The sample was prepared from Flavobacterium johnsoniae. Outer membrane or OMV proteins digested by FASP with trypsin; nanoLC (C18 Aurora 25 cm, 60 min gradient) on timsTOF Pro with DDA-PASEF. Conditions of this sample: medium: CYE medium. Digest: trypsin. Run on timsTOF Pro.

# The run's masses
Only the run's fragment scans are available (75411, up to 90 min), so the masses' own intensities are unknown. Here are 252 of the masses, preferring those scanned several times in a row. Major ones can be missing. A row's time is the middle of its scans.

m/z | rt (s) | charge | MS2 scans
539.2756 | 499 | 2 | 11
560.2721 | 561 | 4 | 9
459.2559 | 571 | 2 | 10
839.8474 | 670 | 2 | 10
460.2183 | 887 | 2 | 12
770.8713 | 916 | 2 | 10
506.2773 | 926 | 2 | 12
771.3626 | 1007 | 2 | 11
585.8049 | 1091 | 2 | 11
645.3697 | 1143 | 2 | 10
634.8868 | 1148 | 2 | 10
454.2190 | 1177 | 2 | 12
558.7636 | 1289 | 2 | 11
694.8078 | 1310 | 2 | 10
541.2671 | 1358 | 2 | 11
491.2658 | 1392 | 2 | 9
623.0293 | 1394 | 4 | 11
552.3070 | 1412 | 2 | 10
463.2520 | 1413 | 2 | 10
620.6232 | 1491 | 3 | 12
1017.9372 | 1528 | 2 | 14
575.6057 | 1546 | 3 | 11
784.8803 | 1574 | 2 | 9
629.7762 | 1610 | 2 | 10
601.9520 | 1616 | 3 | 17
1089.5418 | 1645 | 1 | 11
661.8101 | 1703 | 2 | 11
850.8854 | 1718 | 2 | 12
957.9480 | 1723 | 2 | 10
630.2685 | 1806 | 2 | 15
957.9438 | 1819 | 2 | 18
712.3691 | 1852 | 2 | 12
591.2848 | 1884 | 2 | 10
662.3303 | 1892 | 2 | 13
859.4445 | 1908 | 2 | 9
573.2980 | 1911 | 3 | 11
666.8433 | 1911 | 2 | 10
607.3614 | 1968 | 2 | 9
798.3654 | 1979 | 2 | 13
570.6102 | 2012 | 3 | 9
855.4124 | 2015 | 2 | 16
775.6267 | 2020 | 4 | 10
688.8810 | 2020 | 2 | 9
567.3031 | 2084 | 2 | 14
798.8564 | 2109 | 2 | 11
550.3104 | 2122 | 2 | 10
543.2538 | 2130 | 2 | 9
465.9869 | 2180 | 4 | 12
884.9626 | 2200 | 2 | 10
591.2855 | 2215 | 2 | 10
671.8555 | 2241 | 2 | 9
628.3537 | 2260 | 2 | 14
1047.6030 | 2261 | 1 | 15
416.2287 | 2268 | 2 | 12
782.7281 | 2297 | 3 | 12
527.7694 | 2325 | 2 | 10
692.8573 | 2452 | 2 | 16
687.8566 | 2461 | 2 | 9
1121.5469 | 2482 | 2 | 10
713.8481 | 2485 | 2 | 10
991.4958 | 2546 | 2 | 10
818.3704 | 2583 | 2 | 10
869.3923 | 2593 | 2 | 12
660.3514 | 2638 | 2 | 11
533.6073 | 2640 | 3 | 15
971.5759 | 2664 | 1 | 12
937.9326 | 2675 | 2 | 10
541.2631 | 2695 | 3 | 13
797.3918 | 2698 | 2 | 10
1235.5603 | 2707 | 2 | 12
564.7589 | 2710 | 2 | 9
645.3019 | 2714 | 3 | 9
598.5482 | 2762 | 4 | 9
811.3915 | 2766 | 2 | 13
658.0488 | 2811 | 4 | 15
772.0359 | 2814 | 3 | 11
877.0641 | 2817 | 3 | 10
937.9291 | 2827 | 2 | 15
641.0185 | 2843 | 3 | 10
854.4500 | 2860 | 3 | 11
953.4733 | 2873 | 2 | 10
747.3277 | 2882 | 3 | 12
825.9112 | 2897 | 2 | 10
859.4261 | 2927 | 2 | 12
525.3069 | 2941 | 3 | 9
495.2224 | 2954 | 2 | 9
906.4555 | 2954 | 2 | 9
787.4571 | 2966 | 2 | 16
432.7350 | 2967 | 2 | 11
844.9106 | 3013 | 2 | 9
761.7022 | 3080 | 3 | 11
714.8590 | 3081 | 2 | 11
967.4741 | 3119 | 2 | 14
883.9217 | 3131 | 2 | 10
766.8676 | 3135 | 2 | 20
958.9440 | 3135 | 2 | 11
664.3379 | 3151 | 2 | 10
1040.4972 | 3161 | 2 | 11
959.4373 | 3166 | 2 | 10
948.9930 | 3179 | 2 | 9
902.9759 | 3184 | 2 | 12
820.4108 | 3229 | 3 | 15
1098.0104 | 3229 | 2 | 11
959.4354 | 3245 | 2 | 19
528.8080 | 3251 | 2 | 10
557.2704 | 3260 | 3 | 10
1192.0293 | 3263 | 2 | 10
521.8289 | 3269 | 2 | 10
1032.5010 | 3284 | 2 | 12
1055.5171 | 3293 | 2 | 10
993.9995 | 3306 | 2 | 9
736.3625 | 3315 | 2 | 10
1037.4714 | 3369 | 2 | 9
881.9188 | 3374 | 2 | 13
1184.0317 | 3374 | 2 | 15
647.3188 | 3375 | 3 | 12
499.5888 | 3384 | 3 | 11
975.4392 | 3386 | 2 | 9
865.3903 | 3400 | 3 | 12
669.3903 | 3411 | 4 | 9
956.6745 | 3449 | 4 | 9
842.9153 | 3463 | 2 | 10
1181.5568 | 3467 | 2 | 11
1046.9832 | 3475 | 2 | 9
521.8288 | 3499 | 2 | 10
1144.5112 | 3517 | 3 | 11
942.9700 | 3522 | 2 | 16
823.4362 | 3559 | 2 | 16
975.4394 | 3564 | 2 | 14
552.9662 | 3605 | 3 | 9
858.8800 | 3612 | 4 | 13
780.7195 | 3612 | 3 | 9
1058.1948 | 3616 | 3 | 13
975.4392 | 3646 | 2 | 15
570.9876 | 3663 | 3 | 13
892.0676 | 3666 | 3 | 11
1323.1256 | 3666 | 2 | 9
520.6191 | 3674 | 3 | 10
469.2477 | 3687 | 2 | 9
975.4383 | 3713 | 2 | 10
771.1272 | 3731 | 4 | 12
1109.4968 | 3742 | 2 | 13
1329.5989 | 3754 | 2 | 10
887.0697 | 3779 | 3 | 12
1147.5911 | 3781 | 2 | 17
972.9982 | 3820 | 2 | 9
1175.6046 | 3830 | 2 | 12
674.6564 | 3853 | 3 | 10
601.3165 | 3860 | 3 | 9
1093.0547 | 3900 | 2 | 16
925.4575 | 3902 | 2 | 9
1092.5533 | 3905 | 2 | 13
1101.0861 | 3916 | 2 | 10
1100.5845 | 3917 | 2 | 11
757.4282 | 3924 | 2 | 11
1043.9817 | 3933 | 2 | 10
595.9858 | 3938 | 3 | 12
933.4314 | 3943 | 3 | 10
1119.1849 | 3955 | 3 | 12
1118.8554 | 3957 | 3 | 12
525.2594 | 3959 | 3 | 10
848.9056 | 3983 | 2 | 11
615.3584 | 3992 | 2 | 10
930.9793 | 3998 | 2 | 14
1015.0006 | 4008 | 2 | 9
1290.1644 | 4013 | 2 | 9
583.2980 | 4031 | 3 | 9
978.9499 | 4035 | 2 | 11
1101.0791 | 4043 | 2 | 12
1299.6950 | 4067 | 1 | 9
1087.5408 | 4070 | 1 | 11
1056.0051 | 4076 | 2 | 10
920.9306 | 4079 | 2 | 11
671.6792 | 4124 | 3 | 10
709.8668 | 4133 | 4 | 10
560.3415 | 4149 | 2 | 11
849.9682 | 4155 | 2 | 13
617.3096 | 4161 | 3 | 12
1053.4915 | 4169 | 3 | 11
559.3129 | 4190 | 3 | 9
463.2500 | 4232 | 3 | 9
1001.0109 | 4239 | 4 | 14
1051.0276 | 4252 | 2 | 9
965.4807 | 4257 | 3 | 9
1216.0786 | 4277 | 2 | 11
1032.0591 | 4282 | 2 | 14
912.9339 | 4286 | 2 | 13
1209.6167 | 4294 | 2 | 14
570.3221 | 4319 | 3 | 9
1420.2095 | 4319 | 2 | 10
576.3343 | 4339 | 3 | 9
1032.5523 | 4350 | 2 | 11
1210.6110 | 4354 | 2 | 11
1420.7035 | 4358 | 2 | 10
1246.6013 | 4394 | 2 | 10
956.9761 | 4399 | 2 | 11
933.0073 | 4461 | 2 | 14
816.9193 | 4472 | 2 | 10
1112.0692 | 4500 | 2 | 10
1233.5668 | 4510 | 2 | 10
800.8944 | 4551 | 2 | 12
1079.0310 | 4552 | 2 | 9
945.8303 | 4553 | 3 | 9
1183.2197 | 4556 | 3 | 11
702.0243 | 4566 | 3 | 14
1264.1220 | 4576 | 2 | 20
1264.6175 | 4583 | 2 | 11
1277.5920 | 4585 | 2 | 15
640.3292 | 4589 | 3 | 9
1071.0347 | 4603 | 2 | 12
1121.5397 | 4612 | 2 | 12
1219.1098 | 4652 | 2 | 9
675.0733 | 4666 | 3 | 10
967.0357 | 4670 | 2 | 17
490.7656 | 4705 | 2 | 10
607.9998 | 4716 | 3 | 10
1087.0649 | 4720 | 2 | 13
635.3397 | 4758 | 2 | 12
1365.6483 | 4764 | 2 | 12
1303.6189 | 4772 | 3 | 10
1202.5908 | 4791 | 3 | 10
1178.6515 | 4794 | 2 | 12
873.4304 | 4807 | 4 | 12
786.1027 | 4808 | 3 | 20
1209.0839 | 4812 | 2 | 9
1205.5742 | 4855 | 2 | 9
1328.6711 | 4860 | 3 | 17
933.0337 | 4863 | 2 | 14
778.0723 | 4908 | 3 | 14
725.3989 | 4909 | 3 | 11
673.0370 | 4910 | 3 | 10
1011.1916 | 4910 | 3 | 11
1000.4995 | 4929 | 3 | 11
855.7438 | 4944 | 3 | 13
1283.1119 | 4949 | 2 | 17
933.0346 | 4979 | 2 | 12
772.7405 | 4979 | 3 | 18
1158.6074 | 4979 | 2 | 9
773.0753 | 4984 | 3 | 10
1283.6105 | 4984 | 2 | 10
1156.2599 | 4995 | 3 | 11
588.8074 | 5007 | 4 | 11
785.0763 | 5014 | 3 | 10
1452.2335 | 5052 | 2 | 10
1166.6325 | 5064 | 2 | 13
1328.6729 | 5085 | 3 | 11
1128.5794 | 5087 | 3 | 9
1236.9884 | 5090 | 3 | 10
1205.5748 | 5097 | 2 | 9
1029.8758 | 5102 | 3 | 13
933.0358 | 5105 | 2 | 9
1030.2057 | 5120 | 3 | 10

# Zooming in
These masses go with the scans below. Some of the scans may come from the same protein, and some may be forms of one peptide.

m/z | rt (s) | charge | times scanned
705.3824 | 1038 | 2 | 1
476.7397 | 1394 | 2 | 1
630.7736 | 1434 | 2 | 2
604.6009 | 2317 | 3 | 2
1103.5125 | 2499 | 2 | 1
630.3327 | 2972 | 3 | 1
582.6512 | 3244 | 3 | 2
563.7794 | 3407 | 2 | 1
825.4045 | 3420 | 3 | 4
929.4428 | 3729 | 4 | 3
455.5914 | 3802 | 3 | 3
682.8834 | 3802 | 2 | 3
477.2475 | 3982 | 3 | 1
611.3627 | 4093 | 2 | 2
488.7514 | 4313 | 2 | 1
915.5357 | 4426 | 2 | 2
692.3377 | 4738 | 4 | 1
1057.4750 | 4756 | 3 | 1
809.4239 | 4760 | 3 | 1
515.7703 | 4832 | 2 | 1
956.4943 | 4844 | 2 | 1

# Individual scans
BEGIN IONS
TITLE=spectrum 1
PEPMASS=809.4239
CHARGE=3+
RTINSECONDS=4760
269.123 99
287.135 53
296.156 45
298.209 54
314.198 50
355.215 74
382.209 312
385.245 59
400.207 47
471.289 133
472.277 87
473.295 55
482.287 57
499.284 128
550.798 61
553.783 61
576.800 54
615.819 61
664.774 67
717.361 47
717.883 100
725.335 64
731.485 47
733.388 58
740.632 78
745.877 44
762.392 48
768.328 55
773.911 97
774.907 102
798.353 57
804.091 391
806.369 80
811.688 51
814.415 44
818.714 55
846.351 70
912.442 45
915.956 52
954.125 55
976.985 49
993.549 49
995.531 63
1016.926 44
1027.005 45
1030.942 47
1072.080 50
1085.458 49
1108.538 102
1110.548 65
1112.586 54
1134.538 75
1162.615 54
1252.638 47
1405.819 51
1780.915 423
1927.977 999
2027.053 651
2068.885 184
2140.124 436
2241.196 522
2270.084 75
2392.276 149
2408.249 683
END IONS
Interpreted peaks: 550.80 y10++, 717.36 y13++ +GFE, 773.91 y14++ +I, 1780.92 y16 +SF, 1927.98 y17 +F, 2027.05 y18 +V, 2140.12 y19 +L, 2241.20 y20 +T, 287.14 b3 +NAT, 499.28 b5 +LV, 733.39 b7 +FS, 993.55 b9 +FI, 1112.59 y20-NH3++, 269.12 b3-H2O, 382.21 b4-H2O, 995.53 b18-NH3++, 385.25 int ATLV
Best match: NATLVFSFIGFEDQPVKLDGTK 0.90

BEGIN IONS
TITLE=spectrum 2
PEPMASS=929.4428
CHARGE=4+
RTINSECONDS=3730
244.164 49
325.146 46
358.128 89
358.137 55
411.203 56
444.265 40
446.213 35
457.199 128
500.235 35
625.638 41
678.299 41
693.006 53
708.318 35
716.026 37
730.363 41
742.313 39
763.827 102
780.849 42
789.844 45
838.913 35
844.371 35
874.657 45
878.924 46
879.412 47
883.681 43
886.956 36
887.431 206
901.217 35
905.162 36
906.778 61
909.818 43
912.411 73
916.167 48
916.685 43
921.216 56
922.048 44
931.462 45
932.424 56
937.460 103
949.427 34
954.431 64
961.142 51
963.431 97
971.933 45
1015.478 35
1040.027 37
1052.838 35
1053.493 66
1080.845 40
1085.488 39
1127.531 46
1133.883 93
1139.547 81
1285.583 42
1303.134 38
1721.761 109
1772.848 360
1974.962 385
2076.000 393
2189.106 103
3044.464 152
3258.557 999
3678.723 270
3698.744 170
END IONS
Interpreted peaks: 244.16 y2 +PK, 1772.85 y16, 937.46 y17++ +T, 1974.96 y18 +T, 2076.00 y19 +T, 2189.11 y20 +L, 730.36 y20+++, 3258.56 y29, 358.14 b4, 457.20 b5 +V, 678.30 b12++, 763.83 b14++ +GN, 971.93 b18++, 912.41 b17-H2O++, 963.43 b18-NH3++
Best match: DANGVSQYYDKNGNLTTTPLNGVDYHYVGDAQPK 0.90

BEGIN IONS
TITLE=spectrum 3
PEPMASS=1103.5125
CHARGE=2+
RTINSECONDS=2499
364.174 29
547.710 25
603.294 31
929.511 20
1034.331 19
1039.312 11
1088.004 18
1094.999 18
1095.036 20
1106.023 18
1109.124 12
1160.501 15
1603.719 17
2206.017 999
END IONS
Interpreted peaks: 1603.72 y14, 603.29 b5, 1095.00 prec-NH3++, 2206.02 prec
Best match: NNLNFTPENDKGANTDWQK 0.60

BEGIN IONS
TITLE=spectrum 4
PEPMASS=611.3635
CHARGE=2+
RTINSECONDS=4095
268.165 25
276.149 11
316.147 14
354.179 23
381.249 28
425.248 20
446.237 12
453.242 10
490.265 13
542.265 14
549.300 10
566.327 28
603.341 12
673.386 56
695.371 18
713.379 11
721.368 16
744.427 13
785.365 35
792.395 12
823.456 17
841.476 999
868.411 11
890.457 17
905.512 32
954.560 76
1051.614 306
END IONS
Interpreted peaks: 673.39 y6, 744.43 y7 +A, 841.48 y8 +P, 954.56 y9 +L, 1051.61 y10 +P, 268.17 b3 +GIP, 381.25 b4 +L, 354.18 int PAAN, 453.24 int PAANV, 566.33 int PAANVL
Best match: GIPLPAANVLEK 0.90

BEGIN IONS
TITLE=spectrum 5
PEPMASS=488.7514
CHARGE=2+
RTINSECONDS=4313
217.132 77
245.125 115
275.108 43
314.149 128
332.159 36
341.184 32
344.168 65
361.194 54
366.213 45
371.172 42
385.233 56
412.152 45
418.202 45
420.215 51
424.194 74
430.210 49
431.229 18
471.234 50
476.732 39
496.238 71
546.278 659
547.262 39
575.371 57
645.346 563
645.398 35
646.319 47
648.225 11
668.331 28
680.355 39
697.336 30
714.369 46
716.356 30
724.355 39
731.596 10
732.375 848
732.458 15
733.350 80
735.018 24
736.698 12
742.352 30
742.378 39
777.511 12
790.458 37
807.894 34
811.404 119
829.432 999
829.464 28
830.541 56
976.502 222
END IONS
Interpreted peaks: 361.19 y2 +WR, 546.28 y5 +GGA, 645.35 y6 +V, 732.38 y7 +S, 829.43 y8 +P, 245.13 b2 +FP, 332.16 b3 +S, 431.23 b4 +V, 344.17 y2-NH3, 714.37 y7-H2O, 314.15 b3-H2O, 217.13 a2, 976.50 prec, 341.18 int PSVG
Best match: FPSVGGAWR 0.99

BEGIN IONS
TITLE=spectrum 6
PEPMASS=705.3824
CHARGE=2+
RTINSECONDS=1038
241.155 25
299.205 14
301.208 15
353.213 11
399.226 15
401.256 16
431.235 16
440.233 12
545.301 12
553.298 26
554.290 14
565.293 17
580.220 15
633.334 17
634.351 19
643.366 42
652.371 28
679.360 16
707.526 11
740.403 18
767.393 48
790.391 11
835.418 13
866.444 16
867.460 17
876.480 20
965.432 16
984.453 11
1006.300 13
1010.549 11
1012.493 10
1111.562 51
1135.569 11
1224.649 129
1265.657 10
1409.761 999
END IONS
Interpreted peaks: 553.30 y4, 652.37 y5 +V, 767.39 y6 +D, 1111.56 y10, 1224.65 y11 +I, 299.21 b3 +GKI, 643.37 b7, 1135.57 b11, 634.35 y5-H2O, 740.40 b8-H2O, 1409.76 prec
Best match: GKITGSVDVYDKK 0.99

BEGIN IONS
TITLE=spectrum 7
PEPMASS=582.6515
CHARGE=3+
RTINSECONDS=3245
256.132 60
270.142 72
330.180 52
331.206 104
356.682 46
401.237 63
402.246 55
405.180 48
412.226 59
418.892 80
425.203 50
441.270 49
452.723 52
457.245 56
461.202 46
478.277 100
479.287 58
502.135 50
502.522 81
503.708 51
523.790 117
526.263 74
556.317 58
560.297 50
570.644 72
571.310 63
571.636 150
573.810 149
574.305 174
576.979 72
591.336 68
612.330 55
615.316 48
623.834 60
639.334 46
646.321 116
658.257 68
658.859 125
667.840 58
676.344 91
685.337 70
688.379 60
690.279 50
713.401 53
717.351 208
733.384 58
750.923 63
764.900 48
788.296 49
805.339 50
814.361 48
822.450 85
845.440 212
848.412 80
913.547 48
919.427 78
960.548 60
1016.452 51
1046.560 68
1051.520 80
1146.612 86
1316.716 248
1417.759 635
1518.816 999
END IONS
Interpreted peaks: 402.25 y3 +LNR, 646.32 y5 +DE, 717.35 y6 +A, 845.44 y7 +K, 1146.61 y10 +TSI, 573.81 y10++, 1316.72 y12 +AV, 658.86 y12++, 1417.76 y13 +T, 1518.82 y14 +T, 412.23 b4-H2O, 576.98 prec-NH3+++, 401.24 int VTSI
Best match: NLTTAVTSIKADELNR 0.99

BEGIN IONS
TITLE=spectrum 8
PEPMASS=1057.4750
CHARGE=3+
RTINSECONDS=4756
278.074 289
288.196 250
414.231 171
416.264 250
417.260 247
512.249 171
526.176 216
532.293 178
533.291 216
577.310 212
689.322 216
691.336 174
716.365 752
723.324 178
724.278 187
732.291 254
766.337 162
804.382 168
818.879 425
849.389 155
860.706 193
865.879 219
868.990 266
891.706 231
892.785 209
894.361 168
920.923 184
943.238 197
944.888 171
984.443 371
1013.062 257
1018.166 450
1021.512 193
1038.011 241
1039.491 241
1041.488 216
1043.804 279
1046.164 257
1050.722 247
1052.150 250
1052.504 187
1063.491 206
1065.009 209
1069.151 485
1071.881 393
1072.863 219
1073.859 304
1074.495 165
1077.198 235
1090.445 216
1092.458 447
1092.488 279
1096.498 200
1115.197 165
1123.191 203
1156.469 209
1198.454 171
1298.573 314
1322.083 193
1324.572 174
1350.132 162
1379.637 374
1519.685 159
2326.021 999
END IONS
Interpreted peaks: 416.26 y3 +QLR, 716.37 y6 +NAD, 1092.49 y9 +NMM, 414.23 b4, 691.34 b6 +YN, 1074.50 b9 +GYY
Best match: TQIAYNGYYGFEEVSNELNMMNADQLR 0.60

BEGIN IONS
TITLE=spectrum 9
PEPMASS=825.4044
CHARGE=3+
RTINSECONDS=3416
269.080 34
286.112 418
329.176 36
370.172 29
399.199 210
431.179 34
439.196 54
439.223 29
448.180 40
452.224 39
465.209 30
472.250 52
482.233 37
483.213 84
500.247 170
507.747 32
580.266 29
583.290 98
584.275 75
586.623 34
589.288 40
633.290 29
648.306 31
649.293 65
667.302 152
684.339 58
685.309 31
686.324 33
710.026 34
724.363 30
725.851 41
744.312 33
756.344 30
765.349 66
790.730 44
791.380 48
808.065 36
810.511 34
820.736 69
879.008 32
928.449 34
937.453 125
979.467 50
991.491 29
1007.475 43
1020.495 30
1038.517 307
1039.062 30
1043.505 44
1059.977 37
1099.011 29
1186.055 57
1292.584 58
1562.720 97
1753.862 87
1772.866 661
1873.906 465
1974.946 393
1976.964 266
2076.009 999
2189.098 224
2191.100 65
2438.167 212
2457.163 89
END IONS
Compared with scan 2, this peptide measures about 1240.55 Da lighter. The peaks in common include that scan's y16, y17++, y18, y19 and y20.
Interpreted peaks: 439.22 y8++, 507.75 y9++ +H, 589.29 y10++ +Y, 1292.58 y11 +D, 1562.72 y14 +NGV, 1772.87 y16 +PL, 1873.91 y17 +T, 937.45 y17++, 1974.95 y18 +T, 2076.01 y19 +T, 1038.52 y19++, 2189.10 y20 +L, 286.11 b3 +NGN, 399.20 b4 +L, 500.25 b5 +T, 928.45 y17-H2O++, 979.47 y18-NH3++, 482.23 b5-H2O, 483.21 b5-NH3, 583.29 b6-H2O, 584.28 b6-NH3, 684.34 b7-H2O, 685.31 b7-NH3, 1007.48 b19-H2O++, 472.25 a5
Best match: NGNLTTTPLNGVDYHYVGDAQPK 0.90

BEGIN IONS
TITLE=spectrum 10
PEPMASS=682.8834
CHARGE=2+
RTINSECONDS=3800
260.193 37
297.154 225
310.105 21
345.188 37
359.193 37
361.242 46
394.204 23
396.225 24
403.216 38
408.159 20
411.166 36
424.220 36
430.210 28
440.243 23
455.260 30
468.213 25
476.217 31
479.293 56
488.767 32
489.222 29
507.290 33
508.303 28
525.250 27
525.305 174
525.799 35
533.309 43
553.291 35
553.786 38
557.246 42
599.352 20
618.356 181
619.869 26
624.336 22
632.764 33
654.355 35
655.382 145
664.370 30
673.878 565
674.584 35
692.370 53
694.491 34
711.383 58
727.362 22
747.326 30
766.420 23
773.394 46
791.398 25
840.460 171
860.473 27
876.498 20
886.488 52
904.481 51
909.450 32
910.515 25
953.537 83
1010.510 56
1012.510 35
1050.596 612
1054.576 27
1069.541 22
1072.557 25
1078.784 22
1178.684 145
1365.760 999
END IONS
Interpreted peaks: 260.19 y2 +LK, 361.24 y3 +T, 508.30 y4 +F, 655.38 y5 +F, 840.46 y7 +GQ, 953.54 y8 +L, 1050.60 y9 +P, 525.80 y9++, 1178.68 y10 +K, 618.36 y11++ +G, 525.31 b5, 553.29 b10++, 766.42 y6-NH3, 297.15 b3-H2O, 394.20 b4-H2O, 507.29 b5-H2O, 692.37 b7-H2O, 673.88 prec-H2O++
Best match: EGKPLGQFFTLK 0.99

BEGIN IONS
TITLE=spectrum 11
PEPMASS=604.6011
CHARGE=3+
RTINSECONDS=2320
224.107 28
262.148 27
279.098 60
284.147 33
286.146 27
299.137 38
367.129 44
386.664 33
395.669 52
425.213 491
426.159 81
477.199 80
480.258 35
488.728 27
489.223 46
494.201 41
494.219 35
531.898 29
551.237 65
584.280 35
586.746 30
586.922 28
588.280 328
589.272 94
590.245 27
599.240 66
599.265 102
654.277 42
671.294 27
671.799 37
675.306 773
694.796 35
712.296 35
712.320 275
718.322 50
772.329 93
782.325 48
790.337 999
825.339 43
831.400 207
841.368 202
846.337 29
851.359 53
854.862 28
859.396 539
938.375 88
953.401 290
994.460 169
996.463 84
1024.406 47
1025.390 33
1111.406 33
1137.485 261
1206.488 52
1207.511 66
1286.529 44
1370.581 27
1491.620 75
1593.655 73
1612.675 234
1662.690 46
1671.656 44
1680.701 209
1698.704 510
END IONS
Interpreted peaks: 262.15 y2 +SR, 425.21 y3 +Y, 588.28 y4 +Y, 675.31 y5 +S, 790.34 y6 +D, 395.67 y6++, 953.40 y7 +Y, 477.20 y7++, 1286.53 y10 +GEF, 712.30 y11++ +H, 1698.70 y14 +STS, 712.32 b7, 859.40 b8 +F, 1137.49 b10 +YD, 772.33 y6-H2O, 386.66 y6-H2O++, 1593.66 y13-H2O, 1680.70 y14-H2O, 841.37 b8-H2O, 1206.49 b11-H2O, 831.40 a8, 279.10 int YD
Best match: LSTSHGEFYDSYYSR 0.99

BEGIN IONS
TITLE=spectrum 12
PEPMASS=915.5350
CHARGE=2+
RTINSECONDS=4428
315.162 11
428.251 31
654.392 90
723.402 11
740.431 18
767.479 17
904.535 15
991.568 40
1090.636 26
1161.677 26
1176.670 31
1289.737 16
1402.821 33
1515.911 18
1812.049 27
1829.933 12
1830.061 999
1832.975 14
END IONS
Interpreted peaks: 654.39 y6, 767.48 y7 +L, 904.54 y8 +H, 991.57 y9 +S, 1090.64 y10 +V, 1161.68 y11 +A, 1289.74 y12 +Q, 1402.82 y13 +L, 1515.91 y14 +L, 315.16 b3 +NTV, 428.25 b4 +L, 740.43 b7 +LQA, 1176.67 b11, 723.40 b7-NH3, 1830.06 prec
Best match: NTVLLQAVSHLPVSPVR 0.99

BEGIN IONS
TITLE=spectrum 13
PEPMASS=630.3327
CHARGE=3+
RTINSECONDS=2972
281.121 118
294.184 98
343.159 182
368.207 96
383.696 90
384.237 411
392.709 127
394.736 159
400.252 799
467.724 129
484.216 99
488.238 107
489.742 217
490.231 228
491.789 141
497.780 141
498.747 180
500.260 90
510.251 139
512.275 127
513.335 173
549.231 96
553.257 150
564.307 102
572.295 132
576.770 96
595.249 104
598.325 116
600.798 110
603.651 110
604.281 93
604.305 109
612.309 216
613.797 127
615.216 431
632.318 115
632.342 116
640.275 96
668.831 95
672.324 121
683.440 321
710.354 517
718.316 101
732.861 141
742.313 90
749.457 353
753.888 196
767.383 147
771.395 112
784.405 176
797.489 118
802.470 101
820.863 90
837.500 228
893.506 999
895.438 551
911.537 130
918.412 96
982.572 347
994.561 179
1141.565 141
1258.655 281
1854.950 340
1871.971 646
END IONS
Interpreted peaks: 294.18 y2 +FK, 749.46 y6, 893.51 y8 +GS, 994.56 y9 +T, 497.78 y9++, 384.24 b3 +RVQ, 710.35 b7, 767.38 b8 +G, 895.44 b9 +Q, 498.75 b10++ +T, 489.74 b10-H2O++, 490.23 b10-NH3++, 668.83 b14-H2O++, 732.86 b15-H2O++
Best match: RVQPDGGGQTGSTLQIFK 0.90

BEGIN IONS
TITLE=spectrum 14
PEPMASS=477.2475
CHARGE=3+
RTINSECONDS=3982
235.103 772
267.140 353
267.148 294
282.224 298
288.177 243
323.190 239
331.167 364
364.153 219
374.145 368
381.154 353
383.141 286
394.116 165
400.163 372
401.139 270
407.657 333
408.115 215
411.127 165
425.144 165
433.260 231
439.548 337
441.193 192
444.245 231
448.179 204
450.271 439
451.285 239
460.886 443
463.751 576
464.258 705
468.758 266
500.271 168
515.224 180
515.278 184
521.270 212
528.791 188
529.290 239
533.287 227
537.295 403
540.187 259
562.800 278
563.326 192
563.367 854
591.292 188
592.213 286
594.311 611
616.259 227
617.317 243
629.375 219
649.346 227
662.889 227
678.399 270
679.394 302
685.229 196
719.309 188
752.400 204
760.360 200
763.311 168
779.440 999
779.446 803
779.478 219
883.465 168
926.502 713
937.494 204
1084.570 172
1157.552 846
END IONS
Interpreted peaks: 563.37 y4, 678.40 y5 +D, 779.44 y6 +T, 926.50 y7 +F, 463.75 y7++, 537.30 y8++ +F, 594.31 y9++ +N, 433.26 y3-NH3, 649.35 y10-H2O++, 364.15 int FTD
Best match: NQNFFTDLKFR 0.99

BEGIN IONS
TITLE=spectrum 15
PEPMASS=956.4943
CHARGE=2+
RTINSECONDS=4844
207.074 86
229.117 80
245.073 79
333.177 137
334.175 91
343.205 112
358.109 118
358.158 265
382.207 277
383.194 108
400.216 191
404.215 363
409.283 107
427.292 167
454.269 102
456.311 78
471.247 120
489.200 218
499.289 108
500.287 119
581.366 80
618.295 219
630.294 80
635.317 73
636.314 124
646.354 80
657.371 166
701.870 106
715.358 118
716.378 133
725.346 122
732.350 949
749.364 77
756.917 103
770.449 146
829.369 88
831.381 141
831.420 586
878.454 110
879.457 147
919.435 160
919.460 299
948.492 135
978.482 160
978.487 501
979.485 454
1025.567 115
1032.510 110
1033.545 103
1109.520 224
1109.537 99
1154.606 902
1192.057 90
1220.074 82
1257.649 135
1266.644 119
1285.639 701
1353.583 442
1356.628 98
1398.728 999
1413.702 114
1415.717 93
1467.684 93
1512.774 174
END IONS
Relative to scan 1, the neutral mass is about 514.28 Da lighter. Shared peaks include that scan's b5. Shifted by that mass: that scan's y16 to 1266.64 (y11 here), y17 to 1413.70 (y12 here), y18 to 1512.77 (y13 here).
Interpreted peaks: 715.36 y6, 919.46 y8 +GF, 1266.64 y11 +SFI, 1413.70 y12 +F, 1512.77 y13 +V, 400.22 b4, 499.29 b5 +V, 646.35 b6 +F, 454.27 y4-NH3, 382.21 b4-H2O, 383.19 b4-NH3, 1033.55 b10-NH3
Best match: NATLVFSFIGFEDQPVK 0.90
Likely also present: ILVTGPSTGAQEMIIDEMFVNDVAGEK [z=3] - 333.18 y3, 404.22 y4, 427.29 b4, 581.37 b6, 732.35 y7, 831.42 y8, 978.49 y9, 1025.57 b11, 1154.61 b12, 1285.64 b13, 1398.73 b14

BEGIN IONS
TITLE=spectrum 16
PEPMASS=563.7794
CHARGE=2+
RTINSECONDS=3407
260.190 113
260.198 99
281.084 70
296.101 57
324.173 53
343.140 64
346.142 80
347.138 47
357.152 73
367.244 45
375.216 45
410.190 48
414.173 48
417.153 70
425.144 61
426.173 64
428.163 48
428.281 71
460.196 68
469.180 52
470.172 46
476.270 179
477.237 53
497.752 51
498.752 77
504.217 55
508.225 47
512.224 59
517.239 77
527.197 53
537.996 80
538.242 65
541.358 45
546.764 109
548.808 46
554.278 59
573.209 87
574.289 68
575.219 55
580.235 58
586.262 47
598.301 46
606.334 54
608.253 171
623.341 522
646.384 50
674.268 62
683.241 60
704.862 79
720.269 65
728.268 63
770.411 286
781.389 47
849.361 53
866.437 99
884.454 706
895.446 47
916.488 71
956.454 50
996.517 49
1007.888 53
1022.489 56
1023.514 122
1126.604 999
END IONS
Against scan 14, the neutral mass is about 303.18 Da lighter. Moved by the same mass: scan 14's y4 to 260.20 (y2 here), y5 to 375.22 (y3 here), y6 to 476.27 (y4 here), y7 to 623.34 (y5 here).
Interpreted peaks: 260.20 y2 +LK, 375.22 y3 +D, 476.27 y4 +T, 623.34 y5 +F, 770.41 y6 +F, 884.45 y7 +N, 357.15 b3 +NQN, 504.22 b4 +F, 866.44 y7-H2O, 497.75 y8-H2O++, 849.36 b7-H2O, 477.24 int FTDL
Best match: NQNFFTDLK 0.99

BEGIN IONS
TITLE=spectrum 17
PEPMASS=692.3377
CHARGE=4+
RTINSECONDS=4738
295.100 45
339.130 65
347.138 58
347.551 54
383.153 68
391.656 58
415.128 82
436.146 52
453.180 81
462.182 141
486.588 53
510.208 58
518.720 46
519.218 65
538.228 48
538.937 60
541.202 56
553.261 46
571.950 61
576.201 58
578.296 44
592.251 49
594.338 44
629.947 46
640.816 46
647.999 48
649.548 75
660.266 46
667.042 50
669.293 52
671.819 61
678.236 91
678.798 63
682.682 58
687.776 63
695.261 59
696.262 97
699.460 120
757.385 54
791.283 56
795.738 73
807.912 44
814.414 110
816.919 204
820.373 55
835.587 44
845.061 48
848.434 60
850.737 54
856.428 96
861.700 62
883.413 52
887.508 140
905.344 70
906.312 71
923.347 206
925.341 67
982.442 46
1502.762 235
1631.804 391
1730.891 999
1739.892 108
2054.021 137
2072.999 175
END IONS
Interpreted peaks: 578.30 y10++, 1502.76 y13 +SFL, 1631.80 y14 +E, 1730.89 y15 +V, 695.26 b6, 923.35 b8 +NN, 594.34 y6-H2O, 807.91 y14-NH3++, 2054.02 y18-H2O, 347.14 b3-H2O, 576.20 b5-H2O, 678.24 b6-NH3, 791.28 b7-H2O, 905.34 b8-H2O, 906.31 b8-NH3
Best match: NSYDNTNNIVESFLNWDKTLGGHK 0.90

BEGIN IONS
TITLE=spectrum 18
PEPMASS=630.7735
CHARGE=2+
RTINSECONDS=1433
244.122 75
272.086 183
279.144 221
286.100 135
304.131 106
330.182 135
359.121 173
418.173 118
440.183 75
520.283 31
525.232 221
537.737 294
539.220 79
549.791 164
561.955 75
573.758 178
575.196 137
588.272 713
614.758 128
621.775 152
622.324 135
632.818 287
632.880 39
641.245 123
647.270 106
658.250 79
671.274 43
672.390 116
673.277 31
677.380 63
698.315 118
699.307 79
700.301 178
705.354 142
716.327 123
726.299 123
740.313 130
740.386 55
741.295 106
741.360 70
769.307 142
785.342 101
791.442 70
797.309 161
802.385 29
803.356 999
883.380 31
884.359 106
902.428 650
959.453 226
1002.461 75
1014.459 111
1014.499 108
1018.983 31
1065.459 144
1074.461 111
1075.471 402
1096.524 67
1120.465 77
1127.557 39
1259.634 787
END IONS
Interpreted peaks: 588.27 y4, 716.33 y5 +Q, 803.36 y6 +S, 902.43 y7 +V, 959.45 y8 +G, 1074.46 y9 +N(+0.98), 537.74 y9++, 359.12 b4, 673.28 b7 +VSQ, 698.32 y5-H2O, 699.31 y5-NH3, 785.34 y6-H2O, 440.18 b5-H2O, 621.78 prec-H2O++
Best match: DAN(+0.98)GVSQYYDK 0.98

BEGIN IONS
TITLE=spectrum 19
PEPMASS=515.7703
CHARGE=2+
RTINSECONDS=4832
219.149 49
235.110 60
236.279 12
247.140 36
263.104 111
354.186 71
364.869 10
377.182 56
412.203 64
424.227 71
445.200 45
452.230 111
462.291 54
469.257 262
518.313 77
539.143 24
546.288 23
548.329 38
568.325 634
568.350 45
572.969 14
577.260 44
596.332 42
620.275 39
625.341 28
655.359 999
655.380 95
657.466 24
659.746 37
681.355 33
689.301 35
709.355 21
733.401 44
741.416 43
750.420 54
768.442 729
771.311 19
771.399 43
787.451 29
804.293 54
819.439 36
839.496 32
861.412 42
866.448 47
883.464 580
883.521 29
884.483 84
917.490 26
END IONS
Interpreted peaks: 469.26 y3 +FFR, 568.33 y4 +V, 655.36 y5 +S, 768.44 y6 +L, 883.46 y7 +D, 263.10 b2 +FD, 709.36 b6, 452.23 y3-NH3, 866.45 y7-NH3, 235.11 a2
Best match: FDLSVFFR 0.99

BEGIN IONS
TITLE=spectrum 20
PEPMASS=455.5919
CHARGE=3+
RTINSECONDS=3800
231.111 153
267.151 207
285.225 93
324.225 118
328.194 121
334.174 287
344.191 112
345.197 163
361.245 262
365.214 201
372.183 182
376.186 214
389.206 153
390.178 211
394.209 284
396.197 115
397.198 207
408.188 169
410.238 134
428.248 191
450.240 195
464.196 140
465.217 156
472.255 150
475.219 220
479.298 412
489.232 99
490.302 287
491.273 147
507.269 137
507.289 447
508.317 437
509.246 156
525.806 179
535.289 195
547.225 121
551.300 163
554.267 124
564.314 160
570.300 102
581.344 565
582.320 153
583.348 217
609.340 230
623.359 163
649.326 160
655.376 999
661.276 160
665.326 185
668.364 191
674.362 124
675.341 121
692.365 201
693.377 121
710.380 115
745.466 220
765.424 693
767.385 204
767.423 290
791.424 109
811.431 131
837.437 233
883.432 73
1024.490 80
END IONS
The same neutral mass as scan 10, at another charge and at about the same time. The peaks in common include that scan's y3, y5 and y9++.
Interpreted peaks: 361.25 y3 +TLK, 508.32 y4 +F, 655.38 y5 +F, 328.19 y5++, 525.81 y9++, 582.32 b6, 710.38 b7 +Q, 490.30 y4-H2O, 765.42 y6-H2O, 581.34 y10-NH3++, 394.21 b4-H2O, 507.29 b5-H2O, 564.31 b6-H2O, 692.37 b7-H2O
Best match: EGKPLGQFFTLK 0.90

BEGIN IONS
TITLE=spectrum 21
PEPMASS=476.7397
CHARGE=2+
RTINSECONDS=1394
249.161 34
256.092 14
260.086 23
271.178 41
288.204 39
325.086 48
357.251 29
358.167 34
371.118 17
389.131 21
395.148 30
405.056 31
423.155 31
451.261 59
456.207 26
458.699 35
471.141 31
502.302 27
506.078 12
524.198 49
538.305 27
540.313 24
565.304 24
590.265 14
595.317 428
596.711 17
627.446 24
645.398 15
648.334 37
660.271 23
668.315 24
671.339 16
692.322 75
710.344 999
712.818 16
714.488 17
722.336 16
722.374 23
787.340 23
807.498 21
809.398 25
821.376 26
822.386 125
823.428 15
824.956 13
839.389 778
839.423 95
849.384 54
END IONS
Interpreted peaks: 288.20 y2 +LR, 451.26 y3 +Y, 538.31 y4 +S, 595.32 y5 +G, 710.34 y6 +D, 839.39 y7 +E, 358.17 b3 +IED, 271.18 y2-NH3, 821.38 y7-H2O, 260.09 int DGS, 389.13 int EDGS
Best match: IEDGSYLR 0.99

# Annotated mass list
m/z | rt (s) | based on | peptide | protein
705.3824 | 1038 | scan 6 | GKITGSVDVYDKK | SusC-like TonB-dependent receptor (A5FF77)
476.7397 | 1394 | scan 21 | IEDGSYLR | SusC-like TonB-dependent receptor (A5FF77)
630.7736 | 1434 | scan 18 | DAN(+0.98)GVSQYYDK | SusC-like TonB-dependent receptor (A5FF77)
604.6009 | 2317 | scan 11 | LSTSHGEFYDSYYSR | SusC-like TonB-dependent receptor (A5FF77)
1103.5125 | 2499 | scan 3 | NNLNFTPENDKGANTDWQK (uncertain) | SusC-like TonB-dependent receptor (A5FF77), if the peptide is right
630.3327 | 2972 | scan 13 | RVQPDGGGQTGSTLQIFK | SusC-like TonB-dependent receptor (A5FF77)
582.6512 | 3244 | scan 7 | NLTTAVTSIKADELNR | SusC-like TonB-dependent receptor (A5FF77)
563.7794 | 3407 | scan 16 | NQNFFTDLK | SusC-like TonB-dependent receptor (A5FF77)
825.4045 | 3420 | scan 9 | NGNLTTTPLNGVDYHYVGDAQPK | SusC-like TonB-dependent receptor (A5FF77)
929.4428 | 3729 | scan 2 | DANGVSQYYDKNGNLTTTPLNGVDYHYVGDAQPK | SusC-like TonB-dependent receptor (A5FF77)
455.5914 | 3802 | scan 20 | EGKPLGQFFTLK | SusC-like TonB-dependent receptor (A5FF77)
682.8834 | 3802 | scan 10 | EGKPLGQFFTLK | SusC-like TonB-dependent receptor (A5FF77)
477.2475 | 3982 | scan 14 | NQNFFTDLKFR | SusC-like TonB-dependent receptor (A5FF77)
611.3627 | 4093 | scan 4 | GIPLPAANVLEK | SusC-like TonB-dependent receptor (A5FF77)
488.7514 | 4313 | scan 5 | FPSVGGAWR | SusC-like TonB-dependent receptor (A5FF77)
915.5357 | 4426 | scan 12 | NTVLLQAVSHLPVSPVR | SusC-like TonB-dependent receptor (A5FF77)
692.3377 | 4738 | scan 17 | NSYDNTNNIVESFLNWDKTLGGHK | SusC-like TonB-dependent receptor (A5FF77)
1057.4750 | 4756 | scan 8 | TQIAYNGYYGFEEVSNELNMMNADQLR (uncertain) | SusC-like TonB-dependent receptor (A5FF77), if the peptide is right
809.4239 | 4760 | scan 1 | NATLVFSFIGFEDQPVKLDGTK | SusC-like TonB-dependent receptor (A5FF77)
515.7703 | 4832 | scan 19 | FDLSVFFR | SusC-like TonB-dependent receptor (A5FF77)
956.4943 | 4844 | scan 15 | NATLVFSFIGFEDQPVK | SusC-like TonB-dependent receptor (A5FF77)

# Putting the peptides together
- Scans 1, 2, 4, 5, 6, 7, 9, 10, 11, 12, 13, 14, 15, 16, 17, 18, 19, 20 and 21: 18 peptides of SusC-like TonB-dependent receptor (Fjoh_3127, A5FF77). These scans cover residues 35-46, 68-89, 118-133, 366-382, 441-455, 485-508, 607-615, 624-634, 700-712, 789-818, 823-856, 870-877 and 925-932 of its 1003 residues. Scans 3 and 8 may belong here too.